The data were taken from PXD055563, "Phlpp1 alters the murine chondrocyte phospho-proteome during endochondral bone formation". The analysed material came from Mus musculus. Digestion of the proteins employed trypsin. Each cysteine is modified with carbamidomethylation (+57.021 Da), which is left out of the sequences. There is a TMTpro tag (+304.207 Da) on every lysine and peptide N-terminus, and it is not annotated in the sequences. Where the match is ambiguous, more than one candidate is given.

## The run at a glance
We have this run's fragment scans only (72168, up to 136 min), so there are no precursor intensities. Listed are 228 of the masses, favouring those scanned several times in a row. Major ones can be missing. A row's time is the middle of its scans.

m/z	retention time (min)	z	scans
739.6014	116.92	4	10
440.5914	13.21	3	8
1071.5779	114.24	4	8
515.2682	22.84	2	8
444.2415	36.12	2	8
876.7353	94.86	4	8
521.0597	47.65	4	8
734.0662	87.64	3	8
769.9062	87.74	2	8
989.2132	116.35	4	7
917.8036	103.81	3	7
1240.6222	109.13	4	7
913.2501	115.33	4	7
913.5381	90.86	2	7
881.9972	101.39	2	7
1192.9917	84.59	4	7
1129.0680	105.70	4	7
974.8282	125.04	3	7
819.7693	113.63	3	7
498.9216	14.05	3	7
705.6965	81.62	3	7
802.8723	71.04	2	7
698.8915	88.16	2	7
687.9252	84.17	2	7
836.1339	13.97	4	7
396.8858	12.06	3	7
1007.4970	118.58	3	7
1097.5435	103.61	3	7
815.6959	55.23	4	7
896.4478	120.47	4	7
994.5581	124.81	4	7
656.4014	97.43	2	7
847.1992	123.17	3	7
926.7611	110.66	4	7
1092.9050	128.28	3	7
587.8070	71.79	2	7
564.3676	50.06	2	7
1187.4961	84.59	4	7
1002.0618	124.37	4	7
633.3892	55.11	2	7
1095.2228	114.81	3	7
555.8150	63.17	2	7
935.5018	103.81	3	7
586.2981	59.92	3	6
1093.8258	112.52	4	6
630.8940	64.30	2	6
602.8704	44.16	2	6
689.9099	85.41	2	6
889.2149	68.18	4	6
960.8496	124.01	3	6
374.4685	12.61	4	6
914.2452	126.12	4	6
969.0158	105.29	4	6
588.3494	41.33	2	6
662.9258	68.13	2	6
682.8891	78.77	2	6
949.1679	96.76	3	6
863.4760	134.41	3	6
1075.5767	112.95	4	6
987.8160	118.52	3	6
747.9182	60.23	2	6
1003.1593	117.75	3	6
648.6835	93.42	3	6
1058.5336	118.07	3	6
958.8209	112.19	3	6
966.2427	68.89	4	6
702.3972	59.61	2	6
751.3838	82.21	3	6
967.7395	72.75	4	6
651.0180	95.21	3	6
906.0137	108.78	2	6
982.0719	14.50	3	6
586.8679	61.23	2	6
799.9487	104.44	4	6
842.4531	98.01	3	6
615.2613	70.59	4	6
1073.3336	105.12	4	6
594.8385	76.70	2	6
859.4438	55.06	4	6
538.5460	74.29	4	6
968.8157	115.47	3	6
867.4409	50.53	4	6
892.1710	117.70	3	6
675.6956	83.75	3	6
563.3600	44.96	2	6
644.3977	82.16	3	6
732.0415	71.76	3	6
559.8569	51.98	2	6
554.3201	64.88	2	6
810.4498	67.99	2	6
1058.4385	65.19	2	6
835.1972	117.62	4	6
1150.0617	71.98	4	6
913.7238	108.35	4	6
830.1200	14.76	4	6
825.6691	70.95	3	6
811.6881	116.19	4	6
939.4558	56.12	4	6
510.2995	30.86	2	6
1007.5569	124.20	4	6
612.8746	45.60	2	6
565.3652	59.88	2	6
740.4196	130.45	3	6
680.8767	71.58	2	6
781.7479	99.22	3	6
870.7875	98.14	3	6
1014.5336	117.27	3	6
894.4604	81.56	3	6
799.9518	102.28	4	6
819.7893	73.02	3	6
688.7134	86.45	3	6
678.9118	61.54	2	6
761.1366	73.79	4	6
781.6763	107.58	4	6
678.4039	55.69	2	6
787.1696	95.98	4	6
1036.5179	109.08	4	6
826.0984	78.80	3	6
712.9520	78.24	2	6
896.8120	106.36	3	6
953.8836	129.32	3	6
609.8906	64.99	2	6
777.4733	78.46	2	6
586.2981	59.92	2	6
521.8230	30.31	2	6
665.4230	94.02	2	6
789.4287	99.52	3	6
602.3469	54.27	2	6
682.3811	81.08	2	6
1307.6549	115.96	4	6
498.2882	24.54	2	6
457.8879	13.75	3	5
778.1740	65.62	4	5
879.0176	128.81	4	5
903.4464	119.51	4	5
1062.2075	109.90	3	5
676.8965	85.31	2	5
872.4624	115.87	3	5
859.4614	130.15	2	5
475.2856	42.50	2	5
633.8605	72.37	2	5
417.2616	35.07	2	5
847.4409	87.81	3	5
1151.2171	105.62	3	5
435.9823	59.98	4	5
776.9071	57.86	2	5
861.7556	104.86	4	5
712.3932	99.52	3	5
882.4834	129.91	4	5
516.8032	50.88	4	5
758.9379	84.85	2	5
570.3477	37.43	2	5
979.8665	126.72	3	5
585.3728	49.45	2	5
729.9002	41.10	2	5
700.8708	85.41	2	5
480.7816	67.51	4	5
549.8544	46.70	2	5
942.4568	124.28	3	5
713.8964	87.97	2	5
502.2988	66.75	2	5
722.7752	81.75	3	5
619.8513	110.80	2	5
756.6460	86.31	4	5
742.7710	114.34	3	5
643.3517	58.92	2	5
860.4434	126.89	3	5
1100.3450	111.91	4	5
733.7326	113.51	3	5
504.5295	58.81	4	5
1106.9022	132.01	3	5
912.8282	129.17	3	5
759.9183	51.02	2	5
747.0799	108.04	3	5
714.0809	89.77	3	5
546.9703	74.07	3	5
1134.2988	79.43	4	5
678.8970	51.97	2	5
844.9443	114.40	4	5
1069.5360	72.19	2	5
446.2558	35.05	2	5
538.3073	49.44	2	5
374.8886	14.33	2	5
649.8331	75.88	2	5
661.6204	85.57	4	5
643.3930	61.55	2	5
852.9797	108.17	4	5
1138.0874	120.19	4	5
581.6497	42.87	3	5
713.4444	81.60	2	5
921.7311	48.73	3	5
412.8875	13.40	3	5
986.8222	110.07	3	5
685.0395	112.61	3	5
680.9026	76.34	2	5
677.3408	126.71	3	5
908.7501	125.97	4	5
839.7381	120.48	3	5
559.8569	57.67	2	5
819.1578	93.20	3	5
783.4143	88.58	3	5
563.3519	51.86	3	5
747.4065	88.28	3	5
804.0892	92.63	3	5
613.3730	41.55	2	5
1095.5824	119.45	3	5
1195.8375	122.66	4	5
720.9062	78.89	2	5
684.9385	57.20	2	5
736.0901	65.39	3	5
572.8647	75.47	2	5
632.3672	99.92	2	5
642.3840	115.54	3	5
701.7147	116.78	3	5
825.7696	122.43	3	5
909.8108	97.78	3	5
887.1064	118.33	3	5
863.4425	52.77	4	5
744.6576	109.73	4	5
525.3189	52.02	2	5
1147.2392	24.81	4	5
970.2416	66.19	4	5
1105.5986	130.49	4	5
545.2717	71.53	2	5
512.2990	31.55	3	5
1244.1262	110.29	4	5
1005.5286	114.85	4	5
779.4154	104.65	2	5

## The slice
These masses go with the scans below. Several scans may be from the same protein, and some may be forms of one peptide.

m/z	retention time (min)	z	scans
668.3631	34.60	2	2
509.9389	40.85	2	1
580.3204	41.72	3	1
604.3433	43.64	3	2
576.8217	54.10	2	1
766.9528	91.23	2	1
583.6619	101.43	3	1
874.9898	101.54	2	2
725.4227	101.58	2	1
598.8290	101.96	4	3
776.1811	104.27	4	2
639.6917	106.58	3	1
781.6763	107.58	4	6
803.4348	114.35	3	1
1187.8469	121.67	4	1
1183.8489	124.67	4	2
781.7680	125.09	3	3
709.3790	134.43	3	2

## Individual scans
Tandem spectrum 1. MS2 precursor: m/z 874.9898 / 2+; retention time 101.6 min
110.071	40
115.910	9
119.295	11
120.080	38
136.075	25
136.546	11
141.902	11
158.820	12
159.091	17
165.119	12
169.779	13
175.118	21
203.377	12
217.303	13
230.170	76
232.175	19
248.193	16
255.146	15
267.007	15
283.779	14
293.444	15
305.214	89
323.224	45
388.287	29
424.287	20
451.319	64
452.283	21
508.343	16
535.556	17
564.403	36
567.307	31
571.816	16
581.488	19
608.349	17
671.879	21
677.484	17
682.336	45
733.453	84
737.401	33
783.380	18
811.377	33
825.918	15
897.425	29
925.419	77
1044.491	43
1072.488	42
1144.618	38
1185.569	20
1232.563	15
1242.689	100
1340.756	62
Suggested sequence: FDDENFILK (0.99)
From: Peptidyl-prolyl cis-trans isomerase E (Ppie, Q9QZH3)
Assigned peaks:
- immonium F, 120.080
- intact tag, 305.214
- a1, 424.287
- y1, 451.319
- b1, 452.283
- y2, 564.403
- b2, 567.307
- y3, 677.484
- b3, 682.336
- a4, 783.380
- b4, 811.377
- a5, 897.425
- b5, 925.419
- a6, 1044.491
- b6, 1072.488
- b7, 1185.569

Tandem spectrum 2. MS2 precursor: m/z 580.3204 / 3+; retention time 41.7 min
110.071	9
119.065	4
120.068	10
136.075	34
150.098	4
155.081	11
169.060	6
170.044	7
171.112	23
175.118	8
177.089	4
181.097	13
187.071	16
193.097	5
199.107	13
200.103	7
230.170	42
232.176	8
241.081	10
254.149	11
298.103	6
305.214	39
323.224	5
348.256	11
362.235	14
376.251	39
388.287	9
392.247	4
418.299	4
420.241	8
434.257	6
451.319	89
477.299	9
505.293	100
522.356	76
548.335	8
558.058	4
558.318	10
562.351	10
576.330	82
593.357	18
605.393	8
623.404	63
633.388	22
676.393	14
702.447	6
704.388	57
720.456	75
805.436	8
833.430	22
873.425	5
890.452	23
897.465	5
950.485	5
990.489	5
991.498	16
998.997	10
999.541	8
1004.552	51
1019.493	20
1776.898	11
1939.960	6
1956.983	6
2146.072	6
Suggested sequence: AEAQEGEPTAK (0.99)
From: Peptidyl-prolyl cis-trans isomerase E (Ppie, Q9QZH3)
Assigned peaks:
- int. EG-H2O, 169.060
- int. PT-CO, 171.112
- int. PT-H2O, 181.097
- int. EG, 187.071
- int. PT, 199.107
- int. AQ, 200.103
- intact tag, 305.214
- a1, 348.256
- b1, 376.251
- y1, 451.319
- a2, 477.299
- b2, 505.293
- y2, 522.356
- a3, 548.335
- b3-H2O, 558.318
- b3, 576.330
- y3-H2O, 605.393
- y3, 623.404
- a4, 676.393
- y4-H2O, 702.447
- b4, 704.388
- y4, 720.456
- a5, 805.436
- b5, 833.430
- b6-NH3, 873.425
- b6, 890.452
- a7, 991.498
- b7, 1019.493

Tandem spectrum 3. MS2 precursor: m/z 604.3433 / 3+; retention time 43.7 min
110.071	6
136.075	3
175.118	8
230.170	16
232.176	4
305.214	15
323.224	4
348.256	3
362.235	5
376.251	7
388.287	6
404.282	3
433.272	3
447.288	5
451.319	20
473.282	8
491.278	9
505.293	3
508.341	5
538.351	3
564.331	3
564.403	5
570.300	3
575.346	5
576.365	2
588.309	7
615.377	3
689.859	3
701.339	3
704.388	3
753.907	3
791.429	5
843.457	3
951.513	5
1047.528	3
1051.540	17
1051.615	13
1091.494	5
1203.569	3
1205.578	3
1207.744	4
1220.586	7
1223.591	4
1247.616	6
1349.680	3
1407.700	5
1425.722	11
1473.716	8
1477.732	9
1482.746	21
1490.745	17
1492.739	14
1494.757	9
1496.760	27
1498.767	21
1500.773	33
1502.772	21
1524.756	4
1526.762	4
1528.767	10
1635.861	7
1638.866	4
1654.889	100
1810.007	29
Suggested sequence: AAQEREEELK (0.90)
From: PALM2-AKAP2 fusion protein (Pakap, O54931)
Assigned peaks:
- intact tag, 305.214
- a1, 348.256
- b1, 376.251
- b2, 447.288
- y1, 451.319
- y2, 564.403
- b3, 575.346
- b4, 704.388
- b5-NH3, 843.457
- b8, 1247.616

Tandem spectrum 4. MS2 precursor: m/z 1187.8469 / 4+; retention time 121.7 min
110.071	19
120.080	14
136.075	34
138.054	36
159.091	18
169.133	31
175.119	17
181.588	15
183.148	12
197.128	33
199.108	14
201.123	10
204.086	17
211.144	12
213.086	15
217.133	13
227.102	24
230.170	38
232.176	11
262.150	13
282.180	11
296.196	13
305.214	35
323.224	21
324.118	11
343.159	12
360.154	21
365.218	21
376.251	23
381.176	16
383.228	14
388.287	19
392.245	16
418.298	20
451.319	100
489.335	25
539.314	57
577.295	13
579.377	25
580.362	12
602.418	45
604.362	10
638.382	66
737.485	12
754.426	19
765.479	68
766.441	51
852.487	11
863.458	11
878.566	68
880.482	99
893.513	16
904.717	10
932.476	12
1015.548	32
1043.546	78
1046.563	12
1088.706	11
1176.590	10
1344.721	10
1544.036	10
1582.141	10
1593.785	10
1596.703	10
Suggested sequence: ALLYLPIAPEVEDPEENPYGPPPDAVPSSLM[+15.9949]DEGASSEK (0.60)
From: Retinoblastoma-binding protein 5 (Rbbp5, Q8BX09), if the peptide is right
Assigned peaks:
- immonium Y, 136.075
- int. PIA, 282.180
- intact tag, 305.214
- b1, 376.251
- int. PPDA, 381.176
- y1, 451.319
- b2, 489.335
- int. PPPDAV, 577.295
- y2, 580.362
- b3, 602.418
- a4, 737.485
- y4, 754.426
- b4, 765.479
- b5, 878.566
- b7, 1088.706
- y13-CH4SO, 1593.785

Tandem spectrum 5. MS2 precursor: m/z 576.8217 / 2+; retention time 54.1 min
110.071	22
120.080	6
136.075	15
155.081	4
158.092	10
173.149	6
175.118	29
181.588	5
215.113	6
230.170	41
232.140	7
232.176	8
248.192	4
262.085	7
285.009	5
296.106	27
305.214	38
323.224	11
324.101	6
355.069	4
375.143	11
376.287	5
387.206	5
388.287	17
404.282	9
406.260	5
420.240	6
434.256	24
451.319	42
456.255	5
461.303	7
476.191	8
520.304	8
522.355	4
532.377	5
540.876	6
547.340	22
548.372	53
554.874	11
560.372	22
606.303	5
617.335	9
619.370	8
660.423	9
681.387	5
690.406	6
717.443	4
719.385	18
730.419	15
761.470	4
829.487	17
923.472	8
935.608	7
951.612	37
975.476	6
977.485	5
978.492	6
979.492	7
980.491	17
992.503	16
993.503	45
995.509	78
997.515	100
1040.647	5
Suggested sequence: EILTCGR (0.99)
From: Retinoblastoma-binding protein 5 (Rbbp5, Q8BX09)
Assigned peaks:
- y1-NH3, 158.092
- y1, 175.118
- y2-NH3, 215.113
- y2, 232.140
- intact tag, 305.214
- y3-NH3, 375.143
- a1, 406.260
- b1, 434.256
- y4-NH3, 476.191
- b2, 547.340
- y5, 606.303
- b3, 660.423
- y6, 719.385
- b4, 761.470

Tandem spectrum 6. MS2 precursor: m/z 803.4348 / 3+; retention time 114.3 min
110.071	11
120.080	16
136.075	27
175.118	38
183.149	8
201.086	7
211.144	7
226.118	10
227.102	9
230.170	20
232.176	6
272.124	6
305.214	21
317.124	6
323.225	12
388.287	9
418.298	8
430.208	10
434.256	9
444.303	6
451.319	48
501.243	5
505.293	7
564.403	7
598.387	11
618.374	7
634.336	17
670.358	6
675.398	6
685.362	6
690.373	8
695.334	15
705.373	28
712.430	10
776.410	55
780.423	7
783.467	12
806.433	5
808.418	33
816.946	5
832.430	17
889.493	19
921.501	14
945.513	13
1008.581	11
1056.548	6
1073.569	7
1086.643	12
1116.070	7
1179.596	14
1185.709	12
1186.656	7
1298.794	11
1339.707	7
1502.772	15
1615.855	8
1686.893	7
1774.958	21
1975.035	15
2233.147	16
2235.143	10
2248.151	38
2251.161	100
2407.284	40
Suggested sequence: EAEAAIYH[+15.9949]LQLFEELRR (0.75)
From: Pyruvate kinase PKM (Pkm, P52480), if the peptide is right
Assigned peaks:
- immonium H, 110.071
- immonium F, 120.080
- immonium Y, 136.075
- y1, 175.118
- int. AE, 201.086
- int. AEA, 272.124
- intact tag, 305.214
- int. YH[+15.9949], 317.124
- int. IYH[+15.9949], 430.208
- b1, 434.256
- y3, 444.303
- int. AIYH[+15.9949], 501.243
- b2, 505.293
- b3, 634.336
- y10-NH3++, 670.358
- y5-NH3, 685.362
- b4, 705.373
- b5, 776.410
- b11++, 780.423
- y12++, 816.946
- y6-NH3, 832.430
- b6, 889.493
- y7-NH3, 945.513
- y8-NH3, 1073.569
- y9-NH3, 1186.656
- y10-NH3, 1339.707
- y11-NH3, 1502.772
- y12-NH3, 1615.855
- y13-NH3, 1686.893
- y14, 1774.958
- y16, 1975.035

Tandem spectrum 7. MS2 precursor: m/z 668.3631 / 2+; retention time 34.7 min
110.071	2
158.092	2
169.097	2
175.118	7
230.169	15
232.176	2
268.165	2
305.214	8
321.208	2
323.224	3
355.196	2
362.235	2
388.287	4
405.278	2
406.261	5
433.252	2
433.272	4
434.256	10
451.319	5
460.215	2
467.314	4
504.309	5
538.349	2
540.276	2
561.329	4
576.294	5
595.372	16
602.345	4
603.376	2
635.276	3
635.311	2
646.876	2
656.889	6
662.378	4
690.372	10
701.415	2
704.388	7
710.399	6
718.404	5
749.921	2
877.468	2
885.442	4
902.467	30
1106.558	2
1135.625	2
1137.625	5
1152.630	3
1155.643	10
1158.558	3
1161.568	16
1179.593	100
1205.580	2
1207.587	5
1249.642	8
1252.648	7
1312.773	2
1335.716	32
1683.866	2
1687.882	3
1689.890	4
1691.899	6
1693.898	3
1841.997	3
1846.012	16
Suggested sequence: EPAVSANSTR (0.90)
From: WD repeat and HMG-box DNA-binding protein 1 (Wdhd1, P59328)
Assigned peaks:
- y1-NH3, 158.092
- y1, 175.118
- intact tag, 305.214
- a1, 406.261
- b1, 434.256
- y4-NH3, 460.215
- b3, 602.345
- y6, 635.311
- b4, 701.415
- y9-NH3, 885.442
- y9, 902.467
- precursor, 1335.716

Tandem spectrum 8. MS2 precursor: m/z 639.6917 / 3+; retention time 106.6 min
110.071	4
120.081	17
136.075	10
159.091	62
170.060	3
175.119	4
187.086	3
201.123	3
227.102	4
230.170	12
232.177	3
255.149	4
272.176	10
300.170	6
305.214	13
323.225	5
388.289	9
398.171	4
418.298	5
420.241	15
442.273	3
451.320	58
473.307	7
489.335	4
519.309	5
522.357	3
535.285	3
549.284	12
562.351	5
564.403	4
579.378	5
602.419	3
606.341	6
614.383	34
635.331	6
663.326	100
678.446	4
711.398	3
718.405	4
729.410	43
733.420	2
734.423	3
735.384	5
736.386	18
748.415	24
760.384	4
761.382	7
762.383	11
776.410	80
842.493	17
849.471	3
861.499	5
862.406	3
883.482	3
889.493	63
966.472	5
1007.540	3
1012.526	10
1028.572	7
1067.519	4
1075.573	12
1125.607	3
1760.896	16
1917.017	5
Suggested sequence: DENILWLDYK (0.99)
From: Pyruvate kinase PKM (Pkm, P52480)
Assigned peaks:
- immonium Y, 136.075
- immonium W, 159.091
- int. LW-CO, 272.176
- int. LW, 300.170
- intact tag, 305.214
- b1, 420.241
- y1, 451.320
- b2, 549.284
- y2, 614.383
- a3, 635.331
- b3, 663.326
- y3-H2O, 711.398
- y3, 729.410
- a4, 748.415
- b4, 776.410
- y4, 842.493
- a5, 861.499
- b5, 889.493
- y5, 1028.572
- b6, 1075.573

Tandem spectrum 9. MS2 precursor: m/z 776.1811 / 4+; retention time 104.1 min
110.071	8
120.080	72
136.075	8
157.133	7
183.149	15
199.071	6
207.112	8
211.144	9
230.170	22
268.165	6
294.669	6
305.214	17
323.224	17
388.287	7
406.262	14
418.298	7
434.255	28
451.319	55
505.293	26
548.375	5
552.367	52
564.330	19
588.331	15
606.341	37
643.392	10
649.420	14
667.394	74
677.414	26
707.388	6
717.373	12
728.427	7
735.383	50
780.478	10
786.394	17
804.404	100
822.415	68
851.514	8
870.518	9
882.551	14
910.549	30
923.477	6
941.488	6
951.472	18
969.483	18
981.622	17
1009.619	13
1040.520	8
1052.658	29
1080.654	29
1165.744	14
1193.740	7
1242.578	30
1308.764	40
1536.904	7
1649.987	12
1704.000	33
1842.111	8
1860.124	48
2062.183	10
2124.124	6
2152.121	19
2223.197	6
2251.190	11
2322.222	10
Suggested sequence: EATESFASDPILYRPVAVALDTK (0.99)
From: Pyruvate kinase PKM (Pkm, P52480)
Assigned peaks:
- immonium F, 120.080
- immonium Y, 136.075
- int. PI-CO, 183.149
- int. PI, 211.144
- int. PVA, 268.165
- intact tag, 305.214
- a1, 406.262
- b1, 434.255
- y1, 451.319
- b2, 505.293
- y2, 552.367
- b3-H2O, 588.331
- b3, 606.341
- int. PILYR, 643.392
- y3, 667.394
- a4, 707.388
- b4-H2O, 717.373
- b4, 735.383
- y4, 780.478
- b5-H2O, 804.404
- b5, 822.415
- y5, 851.514
- a6, 941.488
- b6-H2O, 951.472
- b6, 969.483
- b7, 1040.520
- b9, 1242.578
- y11, 1536.904
- y12, 1649.987
- y14-H2O, 1842.111
- y14, 1860.124
- y16, 2062.183
- a17, 2124.124
- b17, 2152.121
- a18, 2223.197
- b18, 2251.190
- b19, 2322.222

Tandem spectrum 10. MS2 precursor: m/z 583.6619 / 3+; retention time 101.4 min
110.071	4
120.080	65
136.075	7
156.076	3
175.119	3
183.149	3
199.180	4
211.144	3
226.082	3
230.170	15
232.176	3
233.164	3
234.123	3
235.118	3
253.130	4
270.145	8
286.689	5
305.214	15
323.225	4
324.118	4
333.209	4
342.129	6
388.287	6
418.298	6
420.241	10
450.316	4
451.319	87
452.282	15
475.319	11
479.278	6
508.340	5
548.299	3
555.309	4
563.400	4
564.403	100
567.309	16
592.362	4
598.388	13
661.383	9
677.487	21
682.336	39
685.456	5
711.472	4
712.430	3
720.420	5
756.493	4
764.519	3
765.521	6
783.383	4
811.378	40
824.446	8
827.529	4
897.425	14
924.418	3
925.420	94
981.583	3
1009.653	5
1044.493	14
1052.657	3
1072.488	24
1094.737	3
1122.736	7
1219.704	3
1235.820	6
The same neutral mass as scan 1, in a different charge state and at about the same time. The peaks in common include scan 1's b2, b3, b4, b5, b6, y1, y2 and y3.
Suggested sequence: FDDENFILK (0.99)
From: Peptidyl-prolyl cis-trans isomerase E (Ppie, Q9QZH3)
Assigned peaks:
- immonium F, 120.080
- intact tag, 305.214
- y1, 451.319
- b1, 452.282
- y2, 564.403
- b2, 567.309
- y3, 677.487
- b3, 682.336
- a4, 783.383
- b4, 811.378
- a5, 897.425
- b5, 925.420
- a6, 1044.493
- b6, 1072.488

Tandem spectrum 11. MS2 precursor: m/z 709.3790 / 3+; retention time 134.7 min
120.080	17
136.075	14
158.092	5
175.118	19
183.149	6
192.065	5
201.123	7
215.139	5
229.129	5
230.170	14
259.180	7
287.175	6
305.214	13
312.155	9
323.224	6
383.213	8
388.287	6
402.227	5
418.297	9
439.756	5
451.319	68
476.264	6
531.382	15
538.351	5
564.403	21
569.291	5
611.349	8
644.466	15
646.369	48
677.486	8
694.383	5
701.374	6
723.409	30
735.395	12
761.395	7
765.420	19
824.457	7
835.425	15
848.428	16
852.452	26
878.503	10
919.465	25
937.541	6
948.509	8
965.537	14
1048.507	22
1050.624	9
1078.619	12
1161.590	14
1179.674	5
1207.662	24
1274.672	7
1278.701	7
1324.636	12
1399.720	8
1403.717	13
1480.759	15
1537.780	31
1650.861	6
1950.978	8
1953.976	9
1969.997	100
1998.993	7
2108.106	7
Suggested sequence: RFDEILEASDGIMVAR (0.99)
From: Pyruvate kinase PKM (Pkm, P52480)
Assigned peaks:
- immonium F, 120.080
- y1-NH3, 158.092
- y1, 175.118
- y2-NH3, 229.129
- intact tag, 305.214
- y4, 476.264
- y6, 646.369
- b3, 723.409
- y7, 761.395
- a4, 824.457
- b4-NH3, 835.425
- y8, 848.428
- b4, 852.452
- y9, 919.465
- a5, 937.541
- b5-NH3, 948.509
- b5, 965.537
- y10, 1048.507
- a6, 1050.624
- b6, 1078.619
- y11, 1161.590
- a7, 1179.674
- b7, 1207.662
- y12, 1274.672
- b8, 1278.701
- y13, 1403.717
- b10, 1480.759
- b11, 1537.780
- b12, 1650.861

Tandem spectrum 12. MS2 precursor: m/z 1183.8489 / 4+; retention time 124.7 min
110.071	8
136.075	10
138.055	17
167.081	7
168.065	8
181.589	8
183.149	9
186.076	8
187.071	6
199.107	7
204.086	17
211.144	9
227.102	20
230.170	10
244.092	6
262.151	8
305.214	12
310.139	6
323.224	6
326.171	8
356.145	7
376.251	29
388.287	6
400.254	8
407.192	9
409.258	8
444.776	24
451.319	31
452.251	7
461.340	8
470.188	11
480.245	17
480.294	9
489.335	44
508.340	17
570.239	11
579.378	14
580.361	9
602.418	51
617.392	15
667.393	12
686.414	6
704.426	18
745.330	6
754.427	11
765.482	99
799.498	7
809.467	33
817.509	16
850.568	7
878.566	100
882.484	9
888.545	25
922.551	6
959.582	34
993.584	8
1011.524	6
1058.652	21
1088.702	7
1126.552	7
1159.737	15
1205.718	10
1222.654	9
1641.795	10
Suggested sequence: ALLYLPIAPEVEDPEENPYGPPPDAVPSSLMDEGASSEK (0.90)
From: Retinoblastoma-binding protein 5 (Rbbp5, Q8BX09)
Assigned peaks:
- immonium Y, 136.075
- int. LP-CO, 183.149
- int. DA, 187.071
- int. PE-CO, 199.107
- int. LP, 211.144
- int. PE, 227.102
- int. EN, 244.092
- intact tag, 305.214
- int. PPD, 310.139
- int. PEV, 326.171
- int. PEE, 356.145
- b1, 376.251
- int. PPPD, 407.192
- y1, 451.319
- a2, 461.340
- int. PEEN, 470.188
- int. PPDAV, 480.245
- b2, 489.335
- int. PEVED, 570.239
- y2, 580.361
- b3, 602.418
- y3, 667.393
- y4, 754.427
- b4, 765.482
- a5, 850.568
- b5, 878.566
- y6, 882.484
- y7, 1011.524
- b7, 1088.702
- y8, 1126.552
- b8, 1159.737
- y13, 1641.795

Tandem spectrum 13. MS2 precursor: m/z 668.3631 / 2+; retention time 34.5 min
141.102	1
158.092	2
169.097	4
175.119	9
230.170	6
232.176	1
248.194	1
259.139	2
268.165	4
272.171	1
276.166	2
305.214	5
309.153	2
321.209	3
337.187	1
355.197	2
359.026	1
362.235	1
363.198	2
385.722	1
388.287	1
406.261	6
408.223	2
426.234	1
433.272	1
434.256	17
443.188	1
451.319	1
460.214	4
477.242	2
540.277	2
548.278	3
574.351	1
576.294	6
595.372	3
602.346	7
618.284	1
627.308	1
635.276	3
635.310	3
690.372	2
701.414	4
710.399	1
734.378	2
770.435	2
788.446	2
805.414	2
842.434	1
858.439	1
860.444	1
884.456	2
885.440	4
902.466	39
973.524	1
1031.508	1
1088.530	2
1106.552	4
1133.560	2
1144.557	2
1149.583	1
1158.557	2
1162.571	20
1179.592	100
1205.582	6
The same precursor as scan 7 and at about the same time. Recurring here: scan 7's b1, b3, b4, y1, y6 and y9.
Suggested sequence: EPAVSANSTR (0.99)
From: WD repeat and HMG-box DNA-binding protein 1 (Wdhd1, P59328)
Assigned peaks:
- y1-NH3, 158.092
- y1, 175.119
- y2-NH3, 259.139
- int. PAV, 268.165
- y2, 276.166
- intact tag, 305.214
- y6-H2O++, 309.153
- int. PAVS, 355.197
- y3, 363.198
- a1, 406.261
- int. PAVSA, 426.234
- b1, 434.256
- y4-NH3, 460.214
- y4, 477.242
- int. PAVSAN, 540.277
- y5, 548.278
- a3, 574.351
- b3, 602.346
- y6-NH3, 618.284
- y6, 635.310
- b4, 701.414
- y7, 734.378
- b5-H2O, 770.435
- b5, 788.446
- y8, 805.414
- y9-H2O, 884.456
- y9-NH3, 885.440
- y9, 902.466
- b7, 973.524

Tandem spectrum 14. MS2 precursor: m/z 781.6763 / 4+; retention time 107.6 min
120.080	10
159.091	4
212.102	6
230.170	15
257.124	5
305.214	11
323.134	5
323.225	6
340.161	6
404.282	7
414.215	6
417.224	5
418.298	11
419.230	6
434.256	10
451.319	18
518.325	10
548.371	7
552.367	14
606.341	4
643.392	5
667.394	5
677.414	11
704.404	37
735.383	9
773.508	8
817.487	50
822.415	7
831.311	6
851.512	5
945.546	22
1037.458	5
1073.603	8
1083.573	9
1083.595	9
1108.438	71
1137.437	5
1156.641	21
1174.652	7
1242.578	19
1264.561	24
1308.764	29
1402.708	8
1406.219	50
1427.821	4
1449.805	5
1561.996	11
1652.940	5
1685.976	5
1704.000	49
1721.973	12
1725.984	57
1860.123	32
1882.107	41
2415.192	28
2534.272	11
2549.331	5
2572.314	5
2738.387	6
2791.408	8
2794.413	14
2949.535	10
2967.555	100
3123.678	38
Suggested sequence: EATESFASDPILYRPVAVALDTK with a sodium ion in place of a proton (+21.982 Da) (unlocalised) (0.40)
From: Pyruvate kinase PKM (Pkm, P52480), if the peptide is right
Assigned peaks:
- immonium F, 120.080
- intact tag, 305.214
- b1, 434.256
- y1, 451.319
- y2, 552.367
- b3, 606.341
- y3, 667.394
- b4, 735.383
- b5, 822.415
- y5, 851.512
- b9, 1264.561
- y14, 1860.123
- b21, 2572.314
- precursor, 3123.678

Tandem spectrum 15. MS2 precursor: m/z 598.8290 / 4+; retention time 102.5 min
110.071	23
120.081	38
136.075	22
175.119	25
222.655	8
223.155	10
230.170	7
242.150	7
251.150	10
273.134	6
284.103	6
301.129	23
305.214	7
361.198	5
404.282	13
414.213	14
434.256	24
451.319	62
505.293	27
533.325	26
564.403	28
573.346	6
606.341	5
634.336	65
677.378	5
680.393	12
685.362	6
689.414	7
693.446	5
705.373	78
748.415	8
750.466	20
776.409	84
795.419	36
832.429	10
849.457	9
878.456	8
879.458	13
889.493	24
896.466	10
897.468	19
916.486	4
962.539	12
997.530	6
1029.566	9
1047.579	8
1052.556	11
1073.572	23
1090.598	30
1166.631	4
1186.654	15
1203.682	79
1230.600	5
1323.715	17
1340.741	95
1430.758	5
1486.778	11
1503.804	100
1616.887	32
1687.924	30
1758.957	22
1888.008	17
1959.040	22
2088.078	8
Suggested sequence: EAEAAIYHLQLFEELRR (0.99)
From: Pyruvate kinase PKM (Pkm, P52480)
Assigned peaks:
- immonium H, 110.071
- immonium F, 120.081
- immonium Y, 136.075
- y1, 175.119
- y3++, 222.655
- int. HL-CO, 223.155
- int. LQ, 242.150
- int. HL, 251.150
- int. YH-CO, 273.134
- int. YH, 301.129
- intact tag, 305.214
- int. IYH, 414.213
- b1, 434.256
- b2, 505.293
- y4, 573.346
- a3, 606.341
- b3, 634.336
- a4, 677.378
- y5-NH3, 685.362
- b4, 705.373
- a5, 748.415
- b5, 776.409
- y6-NH3, 832.429
- y6, 849.457
- b6, 889.493
- y7, 962.539
- b7, 1052.556
- y8-NH3, 1073.572
- y8, 1090.598
- y9-NH3, 1186.654
- y9, 1203.682
- y10-NH3, 1323.715
- y10, 1340.741
- b10, 1430.758
- y11-NH3, 1486.778
- y11, 1503.804
- y12, 1616.887
- y13, 1687.924
- y14, 1758.957
- y15, 1888.008
- y16, 1959.040
Probably co-isolated: VEFDTFGELK (3+), giving y1 451.319, b2 533.325, y2 564.403, b3 680.393, y3 693.446, y4 750.466, b4 795.419, b5 896.466

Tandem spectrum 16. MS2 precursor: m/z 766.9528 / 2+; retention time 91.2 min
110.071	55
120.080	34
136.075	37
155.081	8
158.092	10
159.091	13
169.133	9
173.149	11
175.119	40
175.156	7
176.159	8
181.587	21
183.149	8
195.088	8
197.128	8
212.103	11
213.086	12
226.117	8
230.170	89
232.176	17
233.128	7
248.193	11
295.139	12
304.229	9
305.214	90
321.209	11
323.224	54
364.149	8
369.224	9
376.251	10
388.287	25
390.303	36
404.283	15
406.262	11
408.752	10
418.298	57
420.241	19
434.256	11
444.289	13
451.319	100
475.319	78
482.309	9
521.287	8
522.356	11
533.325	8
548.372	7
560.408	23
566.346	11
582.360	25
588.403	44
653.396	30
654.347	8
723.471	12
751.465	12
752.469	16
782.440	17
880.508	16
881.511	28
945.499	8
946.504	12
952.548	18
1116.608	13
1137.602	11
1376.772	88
Suggested sequence: LGIYEAMK (0.99)
From: Desmoplakin (Dsp, E9Q557)
Assigned peaks:
- immonium Y, 136.075
- intact tag, 305.214
- int. YEA, 364.149
- a1, 390.303
- b1, 418.298
- y1, 451.319
- b2, 475.319
- y6-NH3++, 521.287
- a3, 560.408
- y2, 582.360
- b3, 588.403
- y3, 653.396
- a4, 723.471
- b4, 751.465
- y4, 782.440
- b5, 880.508
- y5, 945.499

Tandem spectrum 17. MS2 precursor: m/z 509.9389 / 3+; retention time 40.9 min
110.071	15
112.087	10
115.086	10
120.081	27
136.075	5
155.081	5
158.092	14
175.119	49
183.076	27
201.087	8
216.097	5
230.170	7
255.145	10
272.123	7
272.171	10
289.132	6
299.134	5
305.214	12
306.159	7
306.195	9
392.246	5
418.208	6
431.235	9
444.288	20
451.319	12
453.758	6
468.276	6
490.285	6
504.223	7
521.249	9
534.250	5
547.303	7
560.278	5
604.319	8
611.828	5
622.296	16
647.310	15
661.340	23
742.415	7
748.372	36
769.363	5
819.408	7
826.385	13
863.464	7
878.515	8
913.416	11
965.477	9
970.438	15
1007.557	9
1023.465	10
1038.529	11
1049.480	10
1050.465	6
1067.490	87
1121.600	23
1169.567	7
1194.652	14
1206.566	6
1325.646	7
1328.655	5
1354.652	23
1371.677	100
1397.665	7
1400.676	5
Suggested sequence: RPGSGFTNTMR (0.99)
From: Pyruvate kinase PKM (Pkm, P52480)
Assigned peaks:
- immonium R-NH3, 112.087
- immonium F, 120.081
- y1-NH3, 158.092
- y1, 175.119
- y2-NH3, 289.132
- int. PGSG, 299.134
- intact tag, 305.214
- y2, 306.159
- b6++, 453.758
- y4-NH3, 504.223
- y4, 521.249
- y10++, 534.250
- b9++, 611.828
- y5, 622.296
- b5-NH3, 742.415
- y6, 769.363
- y7, 826.385
- y8, 913.416
- y9, 970.438
- b7, 1007.557
- y10-H2O, 1049.480
- y10-NH3, 1050.465
- y10, 1067.490
- b8, 1121.600

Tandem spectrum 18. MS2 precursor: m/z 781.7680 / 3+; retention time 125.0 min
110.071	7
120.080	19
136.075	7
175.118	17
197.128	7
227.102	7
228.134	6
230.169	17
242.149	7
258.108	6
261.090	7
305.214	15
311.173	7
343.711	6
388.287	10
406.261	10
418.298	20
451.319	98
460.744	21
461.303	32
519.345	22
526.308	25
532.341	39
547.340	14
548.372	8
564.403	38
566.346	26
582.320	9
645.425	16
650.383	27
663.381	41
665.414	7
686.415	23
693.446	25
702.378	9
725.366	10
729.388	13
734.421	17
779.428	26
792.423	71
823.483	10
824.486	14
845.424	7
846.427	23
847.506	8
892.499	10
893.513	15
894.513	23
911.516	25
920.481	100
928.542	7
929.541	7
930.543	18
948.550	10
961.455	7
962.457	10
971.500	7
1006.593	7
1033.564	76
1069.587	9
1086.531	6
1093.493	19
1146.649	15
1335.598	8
Suggested sequence: LNMEQLLQSASMELK (0.99)
From: Glypican-3 (Gpc3, Q8CFZ4)
Assigned peaks:
- int. QL, 242.149
- int. EQ, 258.108
- int. ME, 261.090
- intact tag, 305.214
- b1, 418.298
- y1, 451.319
- b2, 532.341
- y2, 564.403
- b3, 663.381
- y3, 693.446
- b4, 792.423
- y4, 824.486
- y5-H2O, 893.513
- y5, 911.516
- b5, 920.481
- b6, 1033.564
- y7, 1069.587
- b7, 1146.649

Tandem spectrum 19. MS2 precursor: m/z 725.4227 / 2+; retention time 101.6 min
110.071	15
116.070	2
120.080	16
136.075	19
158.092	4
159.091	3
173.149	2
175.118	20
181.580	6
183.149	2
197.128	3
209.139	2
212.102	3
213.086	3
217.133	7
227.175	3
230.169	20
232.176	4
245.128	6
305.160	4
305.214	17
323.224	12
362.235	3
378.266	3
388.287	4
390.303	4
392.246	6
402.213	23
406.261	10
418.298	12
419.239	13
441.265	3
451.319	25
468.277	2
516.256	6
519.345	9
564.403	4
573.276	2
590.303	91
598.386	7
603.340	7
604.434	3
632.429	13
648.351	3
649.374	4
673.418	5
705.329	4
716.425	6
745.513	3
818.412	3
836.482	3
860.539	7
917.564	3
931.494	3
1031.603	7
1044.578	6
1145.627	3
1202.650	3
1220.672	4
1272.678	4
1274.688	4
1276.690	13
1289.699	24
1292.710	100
Suggested sequence: TLLLDGNPFR (0.99)
From: Leucine-rich repeat-containing protein 40 (Lrrc40, Q9CRC8)
Assigned peaks:
- immonium F, 120.080
- y1-NH3, 158.092
- y1, 175.118
- int. NP, 212.102
- int. PF-CO, 217.133
- int. LL, 227.175
- int. PF, 245.128
- y2-NH3, 305.160
- intact tag, 305.214
- a1, 378.266
- y3-NH3, 402.213
- b1, 406.261
- y3, 419.239
- y4-NH3, 516.256
- b2, 519.345
- y5-NH3, 573.276
- y5, 590.303
- a3, 604.434
- b3, 632.429
- y6, 705.329
- b4, 745.513
- y7, 818.412
- b5, 860.539
- b6, 917.564
- y8, 931.494
- b7, 1031.603
- y9, 1044.578

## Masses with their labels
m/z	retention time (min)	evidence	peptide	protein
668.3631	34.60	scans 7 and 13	EPAVSANSTR	Wdhd1
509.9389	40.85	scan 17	RPGSGFTNTMR	Pkm
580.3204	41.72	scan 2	AEAQEGEPTAK	Ppie
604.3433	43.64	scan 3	AAQEREEELK	Pakap
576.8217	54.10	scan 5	EILTCGR	Rbbp5
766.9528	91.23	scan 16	LGIYEAMK	Dsp
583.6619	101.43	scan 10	FDDENFILK	Ppie
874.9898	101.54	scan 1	FDDENFILK	Ppie
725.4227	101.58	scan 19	TLLLDGNPFR	Lrrc40
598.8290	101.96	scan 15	EAEAAIYHLQLFEELRR	Pkm
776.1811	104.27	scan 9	EATESFASDPILYRPVAVALDTK	Pkm
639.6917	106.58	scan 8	DENILWLDYK	Pkm
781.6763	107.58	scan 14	EATESFASDPILYRPVAVALDTK, carrying a sodium ion in place of a proton (+21.982 Da) at an undetermined site (only a guess)	Pkm, if the peptide is right
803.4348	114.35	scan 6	EAEAAIYH[+15.9949]LQLFEELRR (uncertain)	Pkm, if the peptide is right
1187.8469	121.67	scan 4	ALLYLPIAPEVEDPEENPYGPPPDAVPSSLM[+15.9949]DEGASSEK (uncertain)	Rbbp5, if the peptide is right
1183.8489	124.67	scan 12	ALLYLPIAPEVEDPEENPYGPPPDAVPSSLMDEGASSEK	Rbbp5
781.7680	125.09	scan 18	LNMEQLLQSASMELK	Gpc3
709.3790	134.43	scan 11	RFDEILEASDGIMVAR	Pkm

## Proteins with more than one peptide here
- Scans 1, 2 and 10: 2 peptides of Peptidyl-prolyl cis-trans isomerase E (Ppie, Q9QZH3). These scans cover residues 124-134 and 219-227 of its 301 residues.
- Scans 5 and 12: 2 peptides of Retinoblastoma-binding protein 5 (Rbbp5, Q8BX09). These scans cover residues 229-235 and 398-436 of its 538 residues. Scan 4 may belong here too.
- Scans 8, 9, 11, 15 and 17: 5 peptides of Pyruvate kinase PKM (Pkm, P52480). These scans cover residues 93-115, 153-162, 279-294, 384-400 and 516-526 of its 531 residues. Scans 6 and 14 may belong here too.